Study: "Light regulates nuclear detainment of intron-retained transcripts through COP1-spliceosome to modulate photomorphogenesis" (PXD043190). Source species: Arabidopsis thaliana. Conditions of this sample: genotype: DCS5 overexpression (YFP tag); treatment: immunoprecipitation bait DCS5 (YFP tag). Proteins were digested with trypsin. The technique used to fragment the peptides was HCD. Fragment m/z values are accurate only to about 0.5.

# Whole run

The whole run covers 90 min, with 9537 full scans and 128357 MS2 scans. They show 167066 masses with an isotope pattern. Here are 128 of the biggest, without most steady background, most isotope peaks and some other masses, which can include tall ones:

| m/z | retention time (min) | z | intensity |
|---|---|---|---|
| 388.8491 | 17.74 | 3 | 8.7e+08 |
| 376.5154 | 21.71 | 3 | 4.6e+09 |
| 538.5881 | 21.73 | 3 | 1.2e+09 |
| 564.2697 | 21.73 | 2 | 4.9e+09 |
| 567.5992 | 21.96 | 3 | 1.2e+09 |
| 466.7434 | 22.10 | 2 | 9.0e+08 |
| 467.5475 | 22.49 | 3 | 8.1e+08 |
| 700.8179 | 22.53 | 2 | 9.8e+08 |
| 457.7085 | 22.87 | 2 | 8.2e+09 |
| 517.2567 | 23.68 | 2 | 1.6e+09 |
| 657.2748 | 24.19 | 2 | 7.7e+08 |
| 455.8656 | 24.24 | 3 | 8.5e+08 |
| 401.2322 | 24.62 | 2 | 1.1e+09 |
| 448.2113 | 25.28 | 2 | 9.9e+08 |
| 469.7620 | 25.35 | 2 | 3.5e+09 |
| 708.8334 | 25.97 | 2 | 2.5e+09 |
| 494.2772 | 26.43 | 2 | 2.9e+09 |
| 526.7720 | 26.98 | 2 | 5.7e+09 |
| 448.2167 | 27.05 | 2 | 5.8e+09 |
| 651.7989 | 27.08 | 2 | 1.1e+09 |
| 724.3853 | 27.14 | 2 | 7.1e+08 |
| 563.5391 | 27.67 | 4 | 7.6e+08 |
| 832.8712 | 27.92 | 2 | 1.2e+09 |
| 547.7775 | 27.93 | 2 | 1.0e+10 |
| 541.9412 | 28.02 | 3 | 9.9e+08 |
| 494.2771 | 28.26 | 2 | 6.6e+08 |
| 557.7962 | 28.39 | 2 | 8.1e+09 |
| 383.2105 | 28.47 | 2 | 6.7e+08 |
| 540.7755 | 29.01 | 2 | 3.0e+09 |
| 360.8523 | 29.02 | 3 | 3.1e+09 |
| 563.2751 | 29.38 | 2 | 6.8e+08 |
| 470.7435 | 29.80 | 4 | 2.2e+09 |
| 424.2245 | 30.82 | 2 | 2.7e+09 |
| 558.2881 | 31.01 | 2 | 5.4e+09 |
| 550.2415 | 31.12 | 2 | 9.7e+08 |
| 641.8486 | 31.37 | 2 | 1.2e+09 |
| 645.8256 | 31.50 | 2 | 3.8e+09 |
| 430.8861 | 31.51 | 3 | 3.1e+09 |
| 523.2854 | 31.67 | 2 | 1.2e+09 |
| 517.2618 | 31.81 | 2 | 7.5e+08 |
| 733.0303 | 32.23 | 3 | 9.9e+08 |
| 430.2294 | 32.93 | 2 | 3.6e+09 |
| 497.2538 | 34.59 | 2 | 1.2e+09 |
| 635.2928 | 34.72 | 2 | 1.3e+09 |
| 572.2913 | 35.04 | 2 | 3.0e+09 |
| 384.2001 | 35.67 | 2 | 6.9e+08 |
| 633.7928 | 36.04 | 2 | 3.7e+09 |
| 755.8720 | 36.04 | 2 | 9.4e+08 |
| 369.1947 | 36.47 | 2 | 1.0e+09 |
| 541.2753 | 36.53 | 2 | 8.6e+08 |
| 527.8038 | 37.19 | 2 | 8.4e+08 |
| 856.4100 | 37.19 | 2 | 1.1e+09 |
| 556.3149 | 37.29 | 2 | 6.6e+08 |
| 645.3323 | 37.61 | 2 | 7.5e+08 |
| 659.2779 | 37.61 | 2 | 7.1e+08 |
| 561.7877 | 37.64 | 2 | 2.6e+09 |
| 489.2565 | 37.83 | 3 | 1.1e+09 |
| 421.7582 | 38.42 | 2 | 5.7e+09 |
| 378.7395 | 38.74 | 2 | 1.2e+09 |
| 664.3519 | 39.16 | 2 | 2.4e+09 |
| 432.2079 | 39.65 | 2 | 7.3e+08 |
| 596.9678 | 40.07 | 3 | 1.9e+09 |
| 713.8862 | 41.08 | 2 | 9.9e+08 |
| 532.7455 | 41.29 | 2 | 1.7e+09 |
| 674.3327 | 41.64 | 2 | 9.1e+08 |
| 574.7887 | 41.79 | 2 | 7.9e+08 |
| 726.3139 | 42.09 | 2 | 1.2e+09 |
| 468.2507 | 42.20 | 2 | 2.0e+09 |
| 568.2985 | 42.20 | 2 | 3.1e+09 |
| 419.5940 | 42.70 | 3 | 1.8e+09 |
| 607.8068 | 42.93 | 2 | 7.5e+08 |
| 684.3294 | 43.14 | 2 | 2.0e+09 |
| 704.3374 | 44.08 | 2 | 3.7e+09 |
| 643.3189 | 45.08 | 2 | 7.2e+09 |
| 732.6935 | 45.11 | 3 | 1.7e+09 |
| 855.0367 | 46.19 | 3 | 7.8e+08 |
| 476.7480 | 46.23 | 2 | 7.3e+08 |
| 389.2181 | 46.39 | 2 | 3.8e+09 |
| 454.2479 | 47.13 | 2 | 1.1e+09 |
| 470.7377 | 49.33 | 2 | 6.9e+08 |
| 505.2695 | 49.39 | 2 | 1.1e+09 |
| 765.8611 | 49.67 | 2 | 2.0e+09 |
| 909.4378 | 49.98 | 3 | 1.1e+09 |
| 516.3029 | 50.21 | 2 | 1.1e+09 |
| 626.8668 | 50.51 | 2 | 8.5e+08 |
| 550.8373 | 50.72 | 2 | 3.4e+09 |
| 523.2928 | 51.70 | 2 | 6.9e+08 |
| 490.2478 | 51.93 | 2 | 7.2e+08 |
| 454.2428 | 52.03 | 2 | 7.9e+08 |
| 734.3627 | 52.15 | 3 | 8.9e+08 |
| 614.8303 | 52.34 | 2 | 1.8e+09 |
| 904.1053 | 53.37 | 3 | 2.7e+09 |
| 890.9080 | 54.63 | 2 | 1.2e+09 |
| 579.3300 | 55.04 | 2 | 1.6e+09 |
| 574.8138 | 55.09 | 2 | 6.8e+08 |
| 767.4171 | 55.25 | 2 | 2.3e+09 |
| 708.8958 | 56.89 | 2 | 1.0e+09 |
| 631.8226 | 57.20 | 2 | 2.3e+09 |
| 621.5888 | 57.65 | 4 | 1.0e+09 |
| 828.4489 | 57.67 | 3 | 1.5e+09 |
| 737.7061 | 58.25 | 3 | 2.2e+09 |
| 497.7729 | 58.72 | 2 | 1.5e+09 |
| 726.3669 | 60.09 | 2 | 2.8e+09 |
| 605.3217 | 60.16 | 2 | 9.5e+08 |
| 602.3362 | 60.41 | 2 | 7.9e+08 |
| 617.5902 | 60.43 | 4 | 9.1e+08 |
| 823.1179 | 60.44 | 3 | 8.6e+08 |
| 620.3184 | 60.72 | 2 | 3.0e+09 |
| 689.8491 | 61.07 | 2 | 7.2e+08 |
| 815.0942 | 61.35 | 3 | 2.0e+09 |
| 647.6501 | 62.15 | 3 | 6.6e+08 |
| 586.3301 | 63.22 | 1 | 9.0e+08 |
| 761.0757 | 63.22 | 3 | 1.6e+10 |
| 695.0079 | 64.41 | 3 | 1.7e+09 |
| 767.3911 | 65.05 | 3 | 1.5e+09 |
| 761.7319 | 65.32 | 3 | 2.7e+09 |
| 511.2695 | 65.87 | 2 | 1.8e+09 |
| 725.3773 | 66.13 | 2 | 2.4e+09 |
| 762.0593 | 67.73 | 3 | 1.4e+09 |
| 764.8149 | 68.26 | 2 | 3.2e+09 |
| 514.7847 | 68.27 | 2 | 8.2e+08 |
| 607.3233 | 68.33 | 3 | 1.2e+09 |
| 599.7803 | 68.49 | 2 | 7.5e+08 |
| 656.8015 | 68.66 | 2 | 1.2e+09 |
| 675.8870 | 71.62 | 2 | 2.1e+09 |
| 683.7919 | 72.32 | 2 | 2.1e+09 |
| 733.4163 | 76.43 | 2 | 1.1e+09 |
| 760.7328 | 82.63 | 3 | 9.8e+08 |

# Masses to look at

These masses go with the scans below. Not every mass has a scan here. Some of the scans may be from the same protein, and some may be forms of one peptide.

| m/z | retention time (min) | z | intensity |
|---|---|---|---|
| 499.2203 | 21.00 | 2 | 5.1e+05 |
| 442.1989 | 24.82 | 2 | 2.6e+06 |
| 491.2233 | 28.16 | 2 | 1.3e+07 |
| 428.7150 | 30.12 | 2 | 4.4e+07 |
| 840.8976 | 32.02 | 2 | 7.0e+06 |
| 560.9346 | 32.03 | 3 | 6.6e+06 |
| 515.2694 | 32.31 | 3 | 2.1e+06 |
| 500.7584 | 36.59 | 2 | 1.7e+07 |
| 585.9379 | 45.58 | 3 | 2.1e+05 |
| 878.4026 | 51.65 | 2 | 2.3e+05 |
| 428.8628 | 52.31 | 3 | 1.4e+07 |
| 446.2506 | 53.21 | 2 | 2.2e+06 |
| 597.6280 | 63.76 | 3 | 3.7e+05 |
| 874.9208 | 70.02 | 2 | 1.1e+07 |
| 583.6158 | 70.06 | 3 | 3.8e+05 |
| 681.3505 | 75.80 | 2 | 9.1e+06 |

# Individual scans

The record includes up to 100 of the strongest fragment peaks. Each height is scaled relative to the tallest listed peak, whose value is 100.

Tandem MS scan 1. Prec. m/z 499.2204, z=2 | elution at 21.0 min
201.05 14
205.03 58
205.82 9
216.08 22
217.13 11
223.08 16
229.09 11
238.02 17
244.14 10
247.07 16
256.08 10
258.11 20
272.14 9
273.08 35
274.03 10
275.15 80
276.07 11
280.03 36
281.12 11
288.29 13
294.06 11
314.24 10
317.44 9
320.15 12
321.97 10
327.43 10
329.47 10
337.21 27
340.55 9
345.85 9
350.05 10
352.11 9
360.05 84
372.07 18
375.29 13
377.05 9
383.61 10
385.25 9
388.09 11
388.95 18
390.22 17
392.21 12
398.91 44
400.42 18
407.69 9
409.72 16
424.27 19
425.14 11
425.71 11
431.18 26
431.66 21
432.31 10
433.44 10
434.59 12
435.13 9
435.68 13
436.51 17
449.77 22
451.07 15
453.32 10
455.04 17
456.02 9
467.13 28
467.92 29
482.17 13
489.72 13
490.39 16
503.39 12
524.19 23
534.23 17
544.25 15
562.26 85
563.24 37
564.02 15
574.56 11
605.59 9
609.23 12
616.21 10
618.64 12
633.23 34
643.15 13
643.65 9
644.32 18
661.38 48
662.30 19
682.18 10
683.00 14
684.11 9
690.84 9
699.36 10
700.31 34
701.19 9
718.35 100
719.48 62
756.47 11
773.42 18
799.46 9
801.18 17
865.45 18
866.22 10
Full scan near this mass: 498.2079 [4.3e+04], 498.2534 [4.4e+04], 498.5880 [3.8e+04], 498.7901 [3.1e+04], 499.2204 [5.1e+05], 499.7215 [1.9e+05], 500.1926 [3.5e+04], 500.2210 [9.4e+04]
What each peak is: y2+ +M[Oxidation]N at 280.03, y3+ +G at 337.21, b2+ +HH at 275.15, b4+ +GV at 431.18, b5+ +M at 562.26, b6+ +V at 661.38, b7+ +G at 718.35, b8+ +M[Oxidation] at 865.45, y3-NH3+ at 320.15, b3-H2O+ at 314.24, b5-H2O+ at 544.25, b7-H2O+ at 700.31, a2+ at 247.07, parent-H2O++ at 490.39, b5+ iso1 at 563.24, b6+ iso1 at 662.30, b7-H2O+ iso1 at 701.19
Assignment: HHGVMVGM[Oxidation]N [98%]
Protein: Actin-8 (ACT8, Q96293) (or a close relative)

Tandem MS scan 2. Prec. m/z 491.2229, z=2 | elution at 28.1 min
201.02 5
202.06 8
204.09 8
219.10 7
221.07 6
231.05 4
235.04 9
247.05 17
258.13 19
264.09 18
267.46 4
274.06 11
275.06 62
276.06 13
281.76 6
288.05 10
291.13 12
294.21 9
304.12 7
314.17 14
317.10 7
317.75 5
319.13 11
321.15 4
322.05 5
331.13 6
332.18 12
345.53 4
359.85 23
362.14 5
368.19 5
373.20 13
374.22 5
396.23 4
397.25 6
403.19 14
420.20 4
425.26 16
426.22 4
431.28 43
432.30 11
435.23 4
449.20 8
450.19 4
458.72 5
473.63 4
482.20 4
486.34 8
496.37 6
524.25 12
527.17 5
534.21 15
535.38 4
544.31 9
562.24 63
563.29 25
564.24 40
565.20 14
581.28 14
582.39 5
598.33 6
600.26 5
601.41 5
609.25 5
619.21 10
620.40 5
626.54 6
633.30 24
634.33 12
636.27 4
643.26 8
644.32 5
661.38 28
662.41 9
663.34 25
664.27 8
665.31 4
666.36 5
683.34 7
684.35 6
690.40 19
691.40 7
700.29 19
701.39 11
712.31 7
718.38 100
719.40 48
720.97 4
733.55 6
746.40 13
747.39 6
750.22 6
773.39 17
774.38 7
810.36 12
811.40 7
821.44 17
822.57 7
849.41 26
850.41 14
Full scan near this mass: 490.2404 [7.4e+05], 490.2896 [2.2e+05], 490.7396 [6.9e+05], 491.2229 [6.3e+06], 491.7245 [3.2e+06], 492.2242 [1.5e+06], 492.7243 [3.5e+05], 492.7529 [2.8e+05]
Relative to scan 1, this peptide measures about 16.00 Da lighter. Recurring here: scan 1's b2+, b4+, b5+, b6+ and b7+. Moved by the same mass: scan 1's b8+ to 849.41, y2+ to 264.09, y3+ to 321.15.
What each peak is: y2+ +MN at 264.09, y3+ +G at 321.15, y4+ +V at 420.20, b2+ +HH at 275.06, b3+ +G at 332.18, b4+ +V at 431.28, b5+ +M at 562.24, b6+ +V at 661.38, b7+ +G at 718.38, b8+ +M at 849.41, b3-H2O+ at 314.17, b5-H2O+ at 544.31, b6-H2O+ at 643.26, b7-H2O+ at 700.29, a2+ or y2-NH3+ at 247.05, y4-NH3+ or a4+ at 403.19, y6-NH3+ or a6+ at 633.30, a7+ or y7-NH3+ at 690.40, b4+ iso1 at 432.30, b5+ iso1 at 563.29, b6-H2O+ iso1 at 644.32, b6+ iso1 at 662.41, b7-H2O+ iso1 at 701.39, b7+ iso1 at 719.40, b8+ iso1 at 850.41
Assignment: HHGVMVGMN [99%]
Protein: Actin-8 (ACT8, Q96293) (or a close relative)

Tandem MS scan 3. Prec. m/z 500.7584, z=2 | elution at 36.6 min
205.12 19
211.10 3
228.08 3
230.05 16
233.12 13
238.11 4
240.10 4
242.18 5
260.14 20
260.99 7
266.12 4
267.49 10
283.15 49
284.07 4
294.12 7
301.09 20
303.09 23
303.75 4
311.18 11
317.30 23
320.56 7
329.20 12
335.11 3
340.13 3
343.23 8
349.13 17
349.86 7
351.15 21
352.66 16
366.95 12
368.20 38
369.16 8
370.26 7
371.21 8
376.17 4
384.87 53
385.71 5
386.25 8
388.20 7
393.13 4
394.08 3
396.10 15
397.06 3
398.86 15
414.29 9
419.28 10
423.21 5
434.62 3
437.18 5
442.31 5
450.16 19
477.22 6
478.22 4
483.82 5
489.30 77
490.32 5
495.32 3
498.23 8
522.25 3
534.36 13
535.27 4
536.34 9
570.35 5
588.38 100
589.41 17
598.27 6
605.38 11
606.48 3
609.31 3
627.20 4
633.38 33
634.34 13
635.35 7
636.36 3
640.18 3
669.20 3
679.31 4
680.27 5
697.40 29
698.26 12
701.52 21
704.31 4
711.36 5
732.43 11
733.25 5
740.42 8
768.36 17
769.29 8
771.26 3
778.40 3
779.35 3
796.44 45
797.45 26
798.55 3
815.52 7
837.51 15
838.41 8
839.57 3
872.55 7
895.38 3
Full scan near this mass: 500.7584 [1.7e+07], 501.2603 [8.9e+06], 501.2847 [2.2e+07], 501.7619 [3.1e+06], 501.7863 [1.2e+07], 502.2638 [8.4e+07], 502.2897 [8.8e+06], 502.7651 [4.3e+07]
What each peak is: y2+ +VS at 205.12, y5+ +HGV at 498.23, y7+ +IE at 740.42, y8+ +P at 837.51, y8++ at 419.28, b6+ at 697.40, b7+ +V at 796.44, b8+ +V at 895.38, y4-H2O+ at 343.23, y6-H2O+ at 609.31, b6-H2O+ at 679.31, b7-H2O+ at 778.40, a2+ at 233.12, b6+ iso1 at 698.26, b7+ iso1 at 797.45, y8+ iso1 at 838.41
Assignment: YPIEHGVVS [99%]
Protein: Actin-8 (ACT8, Q96293) (or a close relative)

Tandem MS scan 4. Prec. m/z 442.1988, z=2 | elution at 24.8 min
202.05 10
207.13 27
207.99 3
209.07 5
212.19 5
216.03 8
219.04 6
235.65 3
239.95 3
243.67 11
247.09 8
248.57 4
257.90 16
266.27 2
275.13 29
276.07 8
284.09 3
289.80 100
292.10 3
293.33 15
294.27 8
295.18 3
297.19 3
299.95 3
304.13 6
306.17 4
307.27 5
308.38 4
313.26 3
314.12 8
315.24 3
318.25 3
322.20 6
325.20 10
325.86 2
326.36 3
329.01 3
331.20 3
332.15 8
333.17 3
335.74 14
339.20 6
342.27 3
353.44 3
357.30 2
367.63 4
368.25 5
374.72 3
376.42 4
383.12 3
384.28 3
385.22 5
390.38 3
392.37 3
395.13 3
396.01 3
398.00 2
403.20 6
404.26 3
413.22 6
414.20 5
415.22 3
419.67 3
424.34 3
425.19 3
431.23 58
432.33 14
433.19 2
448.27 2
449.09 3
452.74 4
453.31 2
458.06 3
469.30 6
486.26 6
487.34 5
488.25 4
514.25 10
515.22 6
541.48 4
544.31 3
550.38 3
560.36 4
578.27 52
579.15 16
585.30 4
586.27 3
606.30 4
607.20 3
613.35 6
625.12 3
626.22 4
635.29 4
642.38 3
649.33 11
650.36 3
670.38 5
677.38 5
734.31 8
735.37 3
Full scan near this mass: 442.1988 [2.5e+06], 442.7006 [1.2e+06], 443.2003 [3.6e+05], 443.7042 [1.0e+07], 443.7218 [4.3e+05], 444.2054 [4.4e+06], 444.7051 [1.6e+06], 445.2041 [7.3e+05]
Compared with scan 2, this peptide measures about 98.05 Da lighter. The peaks in common include scan 2's b2+, b3+ and b4+.
What each peak is: y2+ +GM at 207.13, y3+ +V at 306.17, b2+ +HH at 275.13, b3+ +G at 332.15, b4+ +V at 431.23, b5+ +M[Oxidation] at 578.27, b5++ at 289.80, b6+ +V at 677.38, b7+ +G at 734.31, b3-H2O+ at 314.12, b4-H2O+ at 413.22, a2+ at 247.09, a3+ at 304.13, a6+ at 649.33, b4+ iso1 at 432.33, b5+ iso1 at 579.15, b7+ iso1 at 735.37
Assignment: HHGVM[Oxidation]VGM [98%]
Protein: Actin-8 (ACT8, Q96293) (or a close relative)

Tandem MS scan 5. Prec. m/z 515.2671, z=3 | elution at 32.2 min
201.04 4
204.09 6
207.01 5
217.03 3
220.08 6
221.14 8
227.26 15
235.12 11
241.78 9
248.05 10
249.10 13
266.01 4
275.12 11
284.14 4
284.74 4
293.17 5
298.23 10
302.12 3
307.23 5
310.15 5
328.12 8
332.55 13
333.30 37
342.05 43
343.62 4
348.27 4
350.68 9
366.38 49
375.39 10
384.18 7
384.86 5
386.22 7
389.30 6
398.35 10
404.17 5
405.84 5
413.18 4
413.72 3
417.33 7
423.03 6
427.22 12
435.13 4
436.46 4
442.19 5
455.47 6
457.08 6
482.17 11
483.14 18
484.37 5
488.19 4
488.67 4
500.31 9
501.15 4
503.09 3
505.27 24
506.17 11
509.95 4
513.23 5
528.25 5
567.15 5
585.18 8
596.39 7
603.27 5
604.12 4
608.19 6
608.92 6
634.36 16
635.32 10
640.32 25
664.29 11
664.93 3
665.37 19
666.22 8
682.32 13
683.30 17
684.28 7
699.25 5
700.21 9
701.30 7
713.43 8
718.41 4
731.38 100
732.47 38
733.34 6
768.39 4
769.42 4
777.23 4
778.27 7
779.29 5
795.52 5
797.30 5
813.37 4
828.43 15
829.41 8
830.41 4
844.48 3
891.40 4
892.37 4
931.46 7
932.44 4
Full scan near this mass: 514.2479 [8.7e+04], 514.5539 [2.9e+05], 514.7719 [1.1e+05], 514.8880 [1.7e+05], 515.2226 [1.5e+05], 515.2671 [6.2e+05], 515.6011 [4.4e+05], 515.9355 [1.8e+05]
What each peak is: y2+ +GK at 204.09, y3+ +A at 275.12, y4+ +E at 404.17, y5+ +T at 505.27, y6+ +E at 634.36, y7+ +P at 731.38, y7++ at 366.38, y8+ +I at 844.48, y9+ +S at 931.46, y12++ +PHL at 640.32, y12+++ at 427.22, b4+ at 500.31, b6++ +LS at 350.68, b7+ +I at 813.37, b2-H2O+ at 248.05, b2-NH3+ at 249.10, b4-H2O+ at 482.17, b4-NH3+ at 483.14, b6-H2O+ at 682.32, b6-NH3+ at 683.30, b7-H2O++ at 398.35, b6+ or y13-NH3++ at 700.21, b4+ iso1 at 501.15, y5+ iso1 at 506.17, b6-NH3+ iso1 at 684.28, y7+ iso1 at 732.47, y9+ iso1 at 932.44
Assignment: QHPHLSIPETEAGK [99%]
Protein: Mitochondrial Rho GTPase 1 (MIRO1, Q8RXF8)

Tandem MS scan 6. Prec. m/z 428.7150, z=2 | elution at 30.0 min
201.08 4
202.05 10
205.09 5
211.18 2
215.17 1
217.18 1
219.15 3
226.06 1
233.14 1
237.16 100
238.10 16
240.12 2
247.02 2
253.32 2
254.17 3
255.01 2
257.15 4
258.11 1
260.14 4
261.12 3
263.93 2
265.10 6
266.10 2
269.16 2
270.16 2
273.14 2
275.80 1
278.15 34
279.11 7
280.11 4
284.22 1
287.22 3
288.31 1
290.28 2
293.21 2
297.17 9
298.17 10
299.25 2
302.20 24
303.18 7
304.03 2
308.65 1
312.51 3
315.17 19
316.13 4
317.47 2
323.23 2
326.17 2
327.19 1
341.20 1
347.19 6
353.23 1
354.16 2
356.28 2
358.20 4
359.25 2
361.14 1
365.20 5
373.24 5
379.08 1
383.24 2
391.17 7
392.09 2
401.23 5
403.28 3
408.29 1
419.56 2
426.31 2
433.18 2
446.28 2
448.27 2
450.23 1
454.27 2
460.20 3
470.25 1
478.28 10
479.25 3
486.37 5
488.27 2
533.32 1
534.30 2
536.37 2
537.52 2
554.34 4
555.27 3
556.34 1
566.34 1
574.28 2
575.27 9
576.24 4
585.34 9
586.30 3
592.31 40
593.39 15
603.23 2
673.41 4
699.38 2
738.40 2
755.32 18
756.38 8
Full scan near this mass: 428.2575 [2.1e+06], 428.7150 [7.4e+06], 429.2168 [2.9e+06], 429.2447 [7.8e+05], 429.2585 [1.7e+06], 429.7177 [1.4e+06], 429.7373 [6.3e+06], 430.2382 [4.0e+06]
What each peak is: y2+ +MK at 278.15, y3+ +I at 391.17, y4+ +S at 478.28, y5+ +N at 592.31, y6+ +Y at 755.32, b2+ +TY at 265.10, y2-H2O+ at 260.14, y3-H2O+ at 373.24, y4-H2O+ at 460.20, y5-H2O+ at 574.28, y5-NH3+ at 575.27, b4-H2O+ at 448.27, a2+ at 237.16, y3+ iso1 at 392.09, y4+ iso1 at 479.25, y5-NH3+ iso1 at 576.24, y5+ iso1 at 593.39, y6+ iso1 at 756.38
Assignment: TYNSIMK [95%]
Protein: Actin-8 (ACT8, Q96293) (or a close relative)

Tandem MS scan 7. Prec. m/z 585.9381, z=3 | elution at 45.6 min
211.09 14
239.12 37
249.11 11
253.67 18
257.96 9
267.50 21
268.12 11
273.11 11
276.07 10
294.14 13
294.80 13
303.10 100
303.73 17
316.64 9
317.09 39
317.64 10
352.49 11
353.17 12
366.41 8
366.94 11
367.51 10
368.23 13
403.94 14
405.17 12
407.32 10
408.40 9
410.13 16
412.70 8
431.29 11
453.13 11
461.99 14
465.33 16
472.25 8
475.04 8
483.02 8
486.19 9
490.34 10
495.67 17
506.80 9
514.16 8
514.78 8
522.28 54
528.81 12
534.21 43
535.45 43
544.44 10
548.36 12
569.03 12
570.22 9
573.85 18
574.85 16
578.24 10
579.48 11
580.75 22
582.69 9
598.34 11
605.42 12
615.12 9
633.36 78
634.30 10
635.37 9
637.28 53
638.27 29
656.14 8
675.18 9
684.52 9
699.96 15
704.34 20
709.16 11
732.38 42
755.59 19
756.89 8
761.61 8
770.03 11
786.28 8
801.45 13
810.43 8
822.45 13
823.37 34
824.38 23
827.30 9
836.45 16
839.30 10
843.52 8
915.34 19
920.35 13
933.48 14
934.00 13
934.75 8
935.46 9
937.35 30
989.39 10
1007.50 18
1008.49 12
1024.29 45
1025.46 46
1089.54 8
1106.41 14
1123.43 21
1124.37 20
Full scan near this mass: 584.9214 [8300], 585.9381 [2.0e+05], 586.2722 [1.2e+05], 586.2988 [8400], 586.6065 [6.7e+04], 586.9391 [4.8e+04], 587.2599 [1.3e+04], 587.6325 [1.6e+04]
What each peak is: y2+ +EK at 276.07, y3+ +M at 407.32, y4+ +D at 522.28, y5+ +D at 637.28, y6+ +W at 823.37, y7+ +N at 937.35, y8+ +S at 1024.29, y9+ +V at 1123.43, b2+ +PI at 211.09, b4++ +EH at 239.12, b5+ +G at 534.21, b6+ +V at 633.36, b6++ at 317.09, b7+ +V at 732.38, b7++ at 366.94, b8++ +S at 410.13, b9+ +N at 933.48, b8-H2O+ at 801.45, b6+ iso1 at 634.30, y5+ iso1 at 638.27, y6+ iso1 at 824.38
Assignment: PIEHGVVSNWDDMEK [99%]
Protein: Actin-8 (ACT8, Q96293) (or a close relative)

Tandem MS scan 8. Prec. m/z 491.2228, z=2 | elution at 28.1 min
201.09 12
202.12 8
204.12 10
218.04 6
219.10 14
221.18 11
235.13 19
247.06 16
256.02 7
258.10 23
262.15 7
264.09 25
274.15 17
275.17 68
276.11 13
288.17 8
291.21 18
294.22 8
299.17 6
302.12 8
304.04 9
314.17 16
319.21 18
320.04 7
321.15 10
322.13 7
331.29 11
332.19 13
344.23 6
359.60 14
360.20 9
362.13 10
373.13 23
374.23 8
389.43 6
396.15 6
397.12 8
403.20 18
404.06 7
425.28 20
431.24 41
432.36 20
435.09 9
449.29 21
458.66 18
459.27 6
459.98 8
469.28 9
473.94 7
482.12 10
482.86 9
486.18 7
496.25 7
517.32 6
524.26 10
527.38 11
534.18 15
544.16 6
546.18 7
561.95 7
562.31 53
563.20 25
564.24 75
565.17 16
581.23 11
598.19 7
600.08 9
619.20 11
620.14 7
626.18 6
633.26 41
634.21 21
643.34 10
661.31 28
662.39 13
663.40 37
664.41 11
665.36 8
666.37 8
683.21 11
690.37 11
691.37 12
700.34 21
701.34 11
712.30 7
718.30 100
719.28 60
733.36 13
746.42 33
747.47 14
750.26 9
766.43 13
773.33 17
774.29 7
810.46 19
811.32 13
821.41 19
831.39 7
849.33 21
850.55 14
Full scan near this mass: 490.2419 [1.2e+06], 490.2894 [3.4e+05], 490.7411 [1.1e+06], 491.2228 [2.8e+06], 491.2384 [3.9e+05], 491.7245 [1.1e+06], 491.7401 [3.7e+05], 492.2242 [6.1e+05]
The same precursor as scan 2 and at about the same time. Shared peaks include that scan's b3+, b4+, b5+, b6+, b7+, b8+, y2+ and y3+.
What each peak is: y2+ +MN at 264.09, y3+ +G at 321.15, b2+ +HH at 275.17, b3+ +G at 332.19, b4+ +V at 431.24, b5+ +M at 562.31, b6+ +V at 661.31, b7+ +G at 718.30, b8+ +M at 849.33, b3-H2O+ at 314.17, b5-H2O+ at 544.16, b6-H2O+ at 643.34, b7-H2O+ at 700.34, b8-H2O+ at 831.39, a2+ or y2-NH3+ at 247.06, y3-NH3+ or a3+ at 304.04, y4-NH3+ or a4+ at 403.20, parent-H2O++ at 482.12, b5+ iso1 at 563.20, b6+ iso1 at 662.39, b7-H2O+ iso1 at 701.34, b7+ iso1 at 719.28
Assignment: HHGVMVGMN [99%]
Protein: Actin-8 (ACT8, Q96293) (or a close relative)

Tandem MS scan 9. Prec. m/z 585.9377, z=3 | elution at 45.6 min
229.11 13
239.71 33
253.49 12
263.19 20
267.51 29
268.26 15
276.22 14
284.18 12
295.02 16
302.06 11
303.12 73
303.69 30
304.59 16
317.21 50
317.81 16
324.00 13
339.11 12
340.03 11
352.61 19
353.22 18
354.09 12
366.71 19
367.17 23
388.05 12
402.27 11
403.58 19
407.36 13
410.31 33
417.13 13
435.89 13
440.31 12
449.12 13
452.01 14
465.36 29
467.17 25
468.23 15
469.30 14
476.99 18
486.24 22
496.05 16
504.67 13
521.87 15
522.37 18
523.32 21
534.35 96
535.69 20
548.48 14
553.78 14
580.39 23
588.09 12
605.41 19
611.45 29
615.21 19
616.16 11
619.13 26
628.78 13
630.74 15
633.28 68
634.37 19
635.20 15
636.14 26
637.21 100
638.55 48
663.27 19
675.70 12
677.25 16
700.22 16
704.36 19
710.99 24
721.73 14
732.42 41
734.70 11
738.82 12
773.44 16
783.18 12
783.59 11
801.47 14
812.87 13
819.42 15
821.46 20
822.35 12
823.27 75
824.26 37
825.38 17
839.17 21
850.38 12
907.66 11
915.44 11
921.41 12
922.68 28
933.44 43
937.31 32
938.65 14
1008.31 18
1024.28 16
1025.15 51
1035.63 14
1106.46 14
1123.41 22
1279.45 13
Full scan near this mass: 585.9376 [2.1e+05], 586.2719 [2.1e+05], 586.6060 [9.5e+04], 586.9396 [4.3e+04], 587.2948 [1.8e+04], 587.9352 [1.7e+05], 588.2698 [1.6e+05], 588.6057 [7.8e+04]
Same precursor as scan 7 and at about the same time. The peaks in common include that scan's b8++, b9+, y2+, y5+, y6+, y7+, y8+ and y9+.
What each peak is: y2+ +EK at 276.22, y5+ +DDM at 637.21, y6+ +W at 823.27, y7+ +N at 937.31, y8+ +S at 1024.28, y9+ +V at 1123.41, y11+ +GV at 1279.45, y13++ +EH at 773.44, b5+ at 534.35, b6+ +V at 633.28, b6++ at 317.21, b7+ +V at 732.42, b7++ at 366.71, b8+ +S at 819.42, b8++ at 410.31, b9+ +N at 933.44, b9-H2O+ at 915.44, b6+ iso1 at 634.37, y6+ iso1 at 824.26
Assignment: PIEHGVVSNWDDMEK [99%]
Protein: Actin-8 (ACT8, Q96293) (or a close relative)

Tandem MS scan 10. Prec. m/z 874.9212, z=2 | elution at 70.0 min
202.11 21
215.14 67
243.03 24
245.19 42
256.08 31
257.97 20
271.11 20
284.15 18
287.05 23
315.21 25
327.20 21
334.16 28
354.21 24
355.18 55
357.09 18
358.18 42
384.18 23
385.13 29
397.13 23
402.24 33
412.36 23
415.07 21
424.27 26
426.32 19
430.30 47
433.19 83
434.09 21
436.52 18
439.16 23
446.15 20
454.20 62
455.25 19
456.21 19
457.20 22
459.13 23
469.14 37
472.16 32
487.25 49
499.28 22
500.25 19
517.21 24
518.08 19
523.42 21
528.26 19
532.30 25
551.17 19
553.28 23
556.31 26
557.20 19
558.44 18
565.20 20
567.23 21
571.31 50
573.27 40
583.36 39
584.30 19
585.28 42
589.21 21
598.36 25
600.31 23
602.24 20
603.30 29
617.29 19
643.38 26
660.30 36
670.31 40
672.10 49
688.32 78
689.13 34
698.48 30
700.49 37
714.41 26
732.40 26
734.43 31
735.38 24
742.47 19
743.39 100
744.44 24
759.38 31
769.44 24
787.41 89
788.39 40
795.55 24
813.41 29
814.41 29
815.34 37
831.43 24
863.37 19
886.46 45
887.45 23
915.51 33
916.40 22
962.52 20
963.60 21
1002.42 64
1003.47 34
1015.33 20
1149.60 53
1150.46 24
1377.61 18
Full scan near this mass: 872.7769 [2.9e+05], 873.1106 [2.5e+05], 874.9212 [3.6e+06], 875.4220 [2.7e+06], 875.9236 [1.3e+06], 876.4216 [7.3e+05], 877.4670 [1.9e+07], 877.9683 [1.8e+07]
What each peak is: y3+ +PWK at 430.30, y4+ +S at 517.21, y6+ +PE at 743.39, y7+ +A at 814.41, y8+ +T at 915.51, y9+ +S at 1002.42, y10+ +F at 1149.60, y12+ +DL at 1377.61, b2+ +EI at 243.03, b4+ +ED at 487.25, b5+ +L at 600.31, y2-H2O+ at 315.21, y3-H2O+ at 412.36, y4-H2O+ at 499.28, b3-H2O+ at 354.21, b4-H2O+ at 469.14, a2+ at 215.14, y6+ iso1 at 744.44, y8+ iso1 at 916.40, y9+ iso1 at 1003.47, y10+ iso1 at 1150.46
Assignment: EIEDLFSTAPESPWK [99%]
Protein: Mitochondrial Rho GTPase 1 (MIRO1, Q8RXF8)

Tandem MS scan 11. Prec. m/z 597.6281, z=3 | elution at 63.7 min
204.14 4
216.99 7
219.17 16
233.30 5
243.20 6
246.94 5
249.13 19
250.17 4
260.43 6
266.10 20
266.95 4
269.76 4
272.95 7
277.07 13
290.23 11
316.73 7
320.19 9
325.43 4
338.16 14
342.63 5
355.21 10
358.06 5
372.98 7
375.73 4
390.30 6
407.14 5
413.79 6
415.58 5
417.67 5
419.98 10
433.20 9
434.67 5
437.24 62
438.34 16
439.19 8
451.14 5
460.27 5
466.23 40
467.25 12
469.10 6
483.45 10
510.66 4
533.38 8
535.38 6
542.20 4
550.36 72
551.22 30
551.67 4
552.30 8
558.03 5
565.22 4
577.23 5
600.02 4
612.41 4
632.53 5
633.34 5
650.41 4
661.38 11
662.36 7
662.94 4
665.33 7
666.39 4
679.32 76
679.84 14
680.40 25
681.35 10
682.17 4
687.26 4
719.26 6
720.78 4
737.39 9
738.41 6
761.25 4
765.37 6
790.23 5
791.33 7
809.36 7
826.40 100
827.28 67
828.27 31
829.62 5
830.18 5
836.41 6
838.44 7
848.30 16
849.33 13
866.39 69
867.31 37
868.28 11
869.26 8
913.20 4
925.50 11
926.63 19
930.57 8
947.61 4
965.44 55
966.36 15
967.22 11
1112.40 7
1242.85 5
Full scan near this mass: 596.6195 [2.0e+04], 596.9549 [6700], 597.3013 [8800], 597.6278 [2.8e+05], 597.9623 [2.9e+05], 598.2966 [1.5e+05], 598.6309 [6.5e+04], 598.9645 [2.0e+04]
What each peak is: y2+ +DR at 290.23, y3+ +F at 437.24, y3++ at 219.17, y4+ +L at 550.36, y5+ +E at 679.32, y6+ +F at 826.40, y7+ +V at 925.50, b3+ +SIH at 338.16, b4+ +Q at 466.23, b6+ +PS at 650.41, b7+ +S at 737.39, b8+ +E at 866.39, b9+ +V at 965.44, b9++ at 483.45, y5-H2O+ at 661.38, b3-H2O+ at 320.19, y3+ iso1 at 438.34, b4+ iso1 at 467.25, y4+ iso1 at 551.22, y6+ iso1 at 827.28, b8+ iso1 at 867.31, b9+ iso1 at 966.36
Assignment: SIHQPSSEVFELFDR [99%]
Protein: ABC transporter G family member 11 (ABCG11, Q8RXN0)

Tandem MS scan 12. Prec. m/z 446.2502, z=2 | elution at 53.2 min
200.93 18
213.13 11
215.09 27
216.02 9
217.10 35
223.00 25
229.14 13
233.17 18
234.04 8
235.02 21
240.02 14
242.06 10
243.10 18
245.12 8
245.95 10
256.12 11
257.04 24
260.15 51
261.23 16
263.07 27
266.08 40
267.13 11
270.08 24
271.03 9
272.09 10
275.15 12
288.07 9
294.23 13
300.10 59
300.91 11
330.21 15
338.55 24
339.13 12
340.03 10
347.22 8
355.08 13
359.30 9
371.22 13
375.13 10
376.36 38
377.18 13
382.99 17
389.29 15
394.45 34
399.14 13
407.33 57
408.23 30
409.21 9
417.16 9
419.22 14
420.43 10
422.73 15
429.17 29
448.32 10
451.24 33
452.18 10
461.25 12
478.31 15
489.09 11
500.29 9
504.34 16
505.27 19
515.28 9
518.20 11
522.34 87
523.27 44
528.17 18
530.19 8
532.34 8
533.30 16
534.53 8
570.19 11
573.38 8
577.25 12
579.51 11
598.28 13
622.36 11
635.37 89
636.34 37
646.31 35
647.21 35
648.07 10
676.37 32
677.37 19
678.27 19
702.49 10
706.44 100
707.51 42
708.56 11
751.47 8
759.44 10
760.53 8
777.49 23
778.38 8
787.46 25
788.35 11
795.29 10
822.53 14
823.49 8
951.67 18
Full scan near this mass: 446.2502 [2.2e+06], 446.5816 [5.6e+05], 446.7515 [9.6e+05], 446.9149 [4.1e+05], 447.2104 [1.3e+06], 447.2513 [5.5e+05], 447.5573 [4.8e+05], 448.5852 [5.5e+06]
What each peak is: y2+ +LK at 260.15, y3+ +F at 407.33, y4+ +D at 522.34, y5+ +I at 635.37, y6+ +A at 706.44, y7+ +A at 777.49, b3+ +NAA at 257.04, y4-H2O+ at 504.34, y4-NH3+ at 505.27, y7-H2O+ at 759.44, b3-NH3+ at 240.02, a3+ at 229.14, y3-H2O+ or y7++ at 389.29, y5+ iso1 at 636.34, y6+ iso1 at 707.51, y7+ iso1 at 778.38
Assignment: NAAIDFLK [99%]
Protein: Mitochondrial Rho GTPase 1 (MIRO1, Q8RXF8)

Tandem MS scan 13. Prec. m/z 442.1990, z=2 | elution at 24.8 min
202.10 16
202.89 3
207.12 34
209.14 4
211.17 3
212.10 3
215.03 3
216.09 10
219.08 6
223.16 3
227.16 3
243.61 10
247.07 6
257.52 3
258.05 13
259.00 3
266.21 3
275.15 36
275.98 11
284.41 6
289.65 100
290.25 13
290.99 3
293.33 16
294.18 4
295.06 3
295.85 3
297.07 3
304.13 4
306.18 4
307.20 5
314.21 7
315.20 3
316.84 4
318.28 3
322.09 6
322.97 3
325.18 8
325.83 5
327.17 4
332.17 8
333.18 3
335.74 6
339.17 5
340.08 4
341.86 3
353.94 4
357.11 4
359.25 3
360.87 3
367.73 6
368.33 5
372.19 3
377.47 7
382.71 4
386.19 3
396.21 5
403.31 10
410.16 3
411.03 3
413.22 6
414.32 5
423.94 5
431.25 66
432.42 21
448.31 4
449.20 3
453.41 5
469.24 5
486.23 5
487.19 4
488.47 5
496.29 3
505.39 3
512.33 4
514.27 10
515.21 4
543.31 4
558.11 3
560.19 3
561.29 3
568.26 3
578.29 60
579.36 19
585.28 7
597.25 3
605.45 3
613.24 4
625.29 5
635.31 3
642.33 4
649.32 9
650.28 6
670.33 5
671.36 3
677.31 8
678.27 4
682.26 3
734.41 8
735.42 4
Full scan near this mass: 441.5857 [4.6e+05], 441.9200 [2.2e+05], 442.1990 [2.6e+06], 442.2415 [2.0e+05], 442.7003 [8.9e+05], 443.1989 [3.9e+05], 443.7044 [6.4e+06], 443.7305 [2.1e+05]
The same precursor as scan 4 and at about the same time. The peaks in common include that scan's b3+, b4+, b5+, b5++, b6+, b7+, y2+ and y3+.
What each peak is: y2+ +GM at 207.12, y3+ +V at 306.18, b2+ +HH at 275.15, b3+ +G at 332.17, b4+ +V at 431.25, b4++ at 216.09, b5+ +M[Oxidation] at 578.29, b5++ at 289.65, b6+ +V at 677.31, b7+ +G at 734.41, b3-H2O+ at 314.21, b4-H2O+ at 413.22, a6+ at 649.32, b4+ iso1 at 432.42, b5+ iso1 at 579.36, b6+ iso1 at 678.27, b7+ iso1 at 735.42
Assignment: HHGVM[Oxidation]VGM [98%]
Protein: Actin-8 (ACT8, Q96293) (or a close relative)

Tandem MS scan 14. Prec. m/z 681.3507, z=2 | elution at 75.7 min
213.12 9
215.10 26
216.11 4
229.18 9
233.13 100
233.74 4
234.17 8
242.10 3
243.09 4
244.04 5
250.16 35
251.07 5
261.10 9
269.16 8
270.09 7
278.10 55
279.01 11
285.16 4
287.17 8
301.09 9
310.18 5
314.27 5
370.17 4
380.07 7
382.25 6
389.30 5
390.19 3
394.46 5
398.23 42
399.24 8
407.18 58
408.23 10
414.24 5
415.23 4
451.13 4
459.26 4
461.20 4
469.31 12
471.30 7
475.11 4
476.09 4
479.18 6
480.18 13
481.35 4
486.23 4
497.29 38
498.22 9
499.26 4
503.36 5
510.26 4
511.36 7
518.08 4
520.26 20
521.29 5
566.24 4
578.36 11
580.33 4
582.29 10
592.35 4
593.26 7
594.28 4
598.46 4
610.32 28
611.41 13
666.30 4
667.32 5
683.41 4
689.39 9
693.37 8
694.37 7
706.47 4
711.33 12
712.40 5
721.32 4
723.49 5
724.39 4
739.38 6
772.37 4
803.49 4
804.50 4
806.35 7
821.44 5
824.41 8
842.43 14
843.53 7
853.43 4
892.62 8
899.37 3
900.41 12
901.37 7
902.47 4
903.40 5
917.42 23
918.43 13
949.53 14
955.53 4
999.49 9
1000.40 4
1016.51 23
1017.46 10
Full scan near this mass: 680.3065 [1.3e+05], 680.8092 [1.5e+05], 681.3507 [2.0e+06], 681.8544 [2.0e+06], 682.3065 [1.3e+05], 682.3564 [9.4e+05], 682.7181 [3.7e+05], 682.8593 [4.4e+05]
What each peak is: y2+ +TI at 233.13, y8+ at 842.43, y9+ +L at 955.53, b2+ +NY at 278.10, b3+ +E at 407.18, b4+ +L at 520.26, b8+ at 917.42, b9+ +V at 1016.51, y2-H2O+ at 215.10, b2-NH3+ at 261.10, b7-NH3+ at 772.37, b8-H2O+ at 899.37, b8-NH3+ at 900.41, b9-NH3+ at 999.49, a2+ at 250.16, b3+ iso1 at 408.23, b4+ iso1 at 521.29, y8+ iso1 at 843.53, b8-NH3+ iso1 at 901.37, b8+ iso1 at 918.43, b9-NH3+ iso1 at 1000.40, b9+ iso1 at 1017.46
Assignment: NYELPDGQVITI [99%]
Protein: Actin-8 (ACT8, Q96293) (or a close relative)

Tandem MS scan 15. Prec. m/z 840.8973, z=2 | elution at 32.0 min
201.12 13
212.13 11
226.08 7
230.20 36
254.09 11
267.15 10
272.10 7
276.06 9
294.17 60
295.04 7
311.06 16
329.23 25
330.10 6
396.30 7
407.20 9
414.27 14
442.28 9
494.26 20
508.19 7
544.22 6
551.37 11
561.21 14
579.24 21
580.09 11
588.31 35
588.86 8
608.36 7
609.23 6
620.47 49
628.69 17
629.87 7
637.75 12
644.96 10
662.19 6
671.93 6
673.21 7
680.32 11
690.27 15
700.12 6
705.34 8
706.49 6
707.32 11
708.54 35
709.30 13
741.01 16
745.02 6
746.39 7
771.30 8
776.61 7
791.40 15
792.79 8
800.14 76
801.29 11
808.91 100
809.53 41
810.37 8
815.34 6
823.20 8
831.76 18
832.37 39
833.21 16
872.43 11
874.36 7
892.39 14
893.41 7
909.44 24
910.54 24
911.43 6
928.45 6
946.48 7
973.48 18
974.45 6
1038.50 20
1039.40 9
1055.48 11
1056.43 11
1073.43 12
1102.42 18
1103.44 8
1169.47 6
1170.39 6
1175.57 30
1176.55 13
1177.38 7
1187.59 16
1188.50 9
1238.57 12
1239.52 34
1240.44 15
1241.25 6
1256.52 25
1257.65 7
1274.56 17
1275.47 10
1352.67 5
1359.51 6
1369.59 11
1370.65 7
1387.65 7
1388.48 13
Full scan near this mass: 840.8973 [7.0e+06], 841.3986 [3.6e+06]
What each peak is: y2+ +M[Oxidation]K at 294.17, y3+ +I at 407.20, y4+ +S at 494.26, y5+ +N at 608.36, y6+ +Y at 771.30, y7+ +T at 872.43, y8+ +T at 973.48, y9+ +E at 1102.42, y10+ +H at 1239.52, y10++ at 620.47, y11+ +I at 1352.67, y12++ +G at 705.34, y13++ +A at 741.01, y14++ +A at 776.61, b2+ +EA at 201.12, b3+ +A at 272.10, b4+ +G at 329.23, b5+ +I at 442.28, b6+ +H at 579.24, b7+ +E at 708.54, b8+ +T at 809.53, b9+ +T at 910.54, b10+ +Y at 1073.43, b11+ +N at 1187.59, b12+ +S at 1274.56, b13+ +I at 1387.65, y2-H2O+ at 276.06, b3-H2O+ at 254.09, b4-H2O+ at 311.06, b6-H2O+ at 561.21, b7-H2O+ at 690.27, b8-H2O+ at 791.40, b9-H2O+ at 892.39, b10-H2O+ at 1055.48, b11-H2O+ at 1169.47, b11-NH3+ at 1170.39, b12-H2O+ at 1256.52, b13-H2O+ at 1369.59, a5+ at 414.27, a6+ at 551.37, parent-H2O++ at 832.37, b8+ iso1 at 810.37, b9-H2O+ iso1 at 893.41, b9+ iso1 at 911.43, y8+ iso1 at 974.45, y9+ iso1 at 1103.44, b11+ iso1 at 1188.50, y10+ iso1 at 1240.44, b12+ iso1 at 1275.47
Assignment: EAAGIHETTYNSIM[Oxidation]K [99%]
Protein: Actin-8 (ACT8, Q96293) (or a close relative)

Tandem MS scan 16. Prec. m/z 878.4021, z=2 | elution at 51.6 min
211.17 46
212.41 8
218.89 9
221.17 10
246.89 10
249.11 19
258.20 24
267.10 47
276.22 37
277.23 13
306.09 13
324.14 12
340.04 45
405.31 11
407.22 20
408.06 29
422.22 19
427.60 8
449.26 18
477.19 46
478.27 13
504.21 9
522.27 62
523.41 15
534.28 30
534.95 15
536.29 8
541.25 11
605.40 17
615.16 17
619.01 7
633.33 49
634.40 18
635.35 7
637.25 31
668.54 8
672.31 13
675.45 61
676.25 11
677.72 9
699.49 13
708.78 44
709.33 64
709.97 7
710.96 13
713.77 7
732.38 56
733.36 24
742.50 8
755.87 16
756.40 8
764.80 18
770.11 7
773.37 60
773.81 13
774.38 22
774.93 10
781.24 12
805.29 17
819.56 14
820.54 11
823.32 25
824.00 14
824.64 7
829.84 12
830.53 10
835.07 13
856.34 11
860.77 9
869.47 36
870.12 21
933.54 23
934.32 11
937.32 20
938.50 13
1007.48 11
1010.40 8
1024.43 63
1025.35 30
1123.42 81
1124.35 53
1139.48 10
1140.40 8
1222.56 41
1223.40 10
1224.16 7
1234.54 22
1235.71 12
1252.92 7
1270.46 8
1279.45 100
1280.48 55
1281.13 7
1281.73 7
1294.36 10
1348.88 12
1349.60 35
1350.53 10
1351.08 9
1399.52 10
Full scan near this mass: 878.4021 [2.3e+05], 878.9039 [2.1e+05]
Same neutral mass as scan 9, in a different charge state, but 6 min later. Shared peaks include scan 9's y2+, y5+, y6+, y7+, y8+, y9+, y11+ and y13++.
What each peak is: y2+ +EK at 276.22, y3+ +M at 407.22, y4+ +D at 522.27, y5+ +D at 637.25, y6+ +W at 823.32, y7+ +N at 937.32, y8+ +S at 1024.43, y9+ +V at 1123.42, y10+ +V at 1222.56, y11+ +G at 1279.45, y12++ +H at 708.78, y13++ +E at 773.37, y14++ +I at 829.84, b2+ +PI at 211.17, b3+ +E at 340.04, b4+ +H at 477.19, b5+ +G at 534.28, b6+ +V at 633.33, b7+ +V at 732.38, b8+ +S at 819.56, b9+ +N at 933.54, b11+ +WD at 1234.54, b12+ +D at 1349.60, b12++ at 675.45, y4-H2O+ at 504.21, a4+ at 449.26, a6+ at 605.40, parent-H2O++ at 869.47, b4+ iso1 at 478.27, y4+ iso1 at 523.41, b6+ iso1 at 634.40, b7+ iso1 at 733.36, y7+ iso1 at 938.50, y8+ iso1 at 1025.35, y9+ iso1 at 1124.35, y10+ iso1 at 1223.40, b11+ iso1 at 1235.71, y11+ iso1 at 1280.48, b12+ iso1 at 1350.53
Assignment: PIEHGVVSNWDDMEK [99%]
Protein: Actin-8 (ACT8, Q96293) (or a close relative)

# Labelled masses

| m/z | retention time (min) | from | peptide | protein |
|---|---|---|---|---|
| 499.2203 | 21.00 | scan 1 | HHGVMVGM[Oxidation]N | ACT8 (or a close relative) |
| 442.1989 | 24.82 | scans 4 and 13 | HHGVM[Oxidation]VGM | ACT8 (or a close relative) |
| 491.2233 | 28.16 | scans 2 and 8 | HHGVMVGMN | ACT8 (or a close relative) |
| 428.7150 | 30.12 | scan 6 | TYNSIMK | ACT8 (or a close relative) |
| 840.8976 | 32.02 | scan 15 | EAAGIHETTYNSIM[Oxidation]K | ACT8 (or a close relative) |
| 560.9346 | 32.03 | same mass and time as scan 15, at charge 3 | EAAGIHETTYNSIM[Oxidation]K | ACT8 (or a close relative) |
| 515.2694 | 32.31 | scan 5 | QHPHLSIPETEAGK | MIRO1 |
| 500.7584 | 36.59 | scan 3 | YPIEHGVVS | ACT8 (or a close relative) |
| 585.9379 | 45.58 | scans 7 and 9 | PIEHGVVSNWDDMEK | ACT8 (or a close relative) |
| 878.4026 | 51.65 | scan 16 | PIEHGVVSNWDDMEK | ACT8 (or a close relative) |
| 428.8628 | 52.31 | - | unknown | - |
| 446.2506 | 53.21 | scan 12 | NAAIDFLK | MIRO1 |
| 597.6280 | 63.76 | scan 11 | SIHQPSSEVFELFDR | ABCG11 |
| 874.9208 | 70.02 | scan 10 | EIEDLFSTAPESPWK | MIRO1 |
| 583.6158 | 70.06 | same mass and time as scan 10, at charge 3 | EIEDLFSTAPESPWK | MIRO1 |
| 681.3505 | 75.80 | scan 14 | NYELPDGQVITI | ACT8 (or a close relative) |

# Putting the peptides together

- Scans 1, 2, 3, 4, 6, 7, 8, 9, 13, 14, 15 and 16: 7 peptides of Actin-8 (ACT8, Q96293). These scans cover residues 42-50, 71-86, 241-252 and 272-286 of its 377 residues. Each could also come from a close relative.
- Scans 5, 10 and 12: 3 peptides of Mitochondrial Rho GTPase 1 (MIRO1, Q8RXF8). These scans cover residues 318-325, 343-357 and 594-607 of its 648 residues.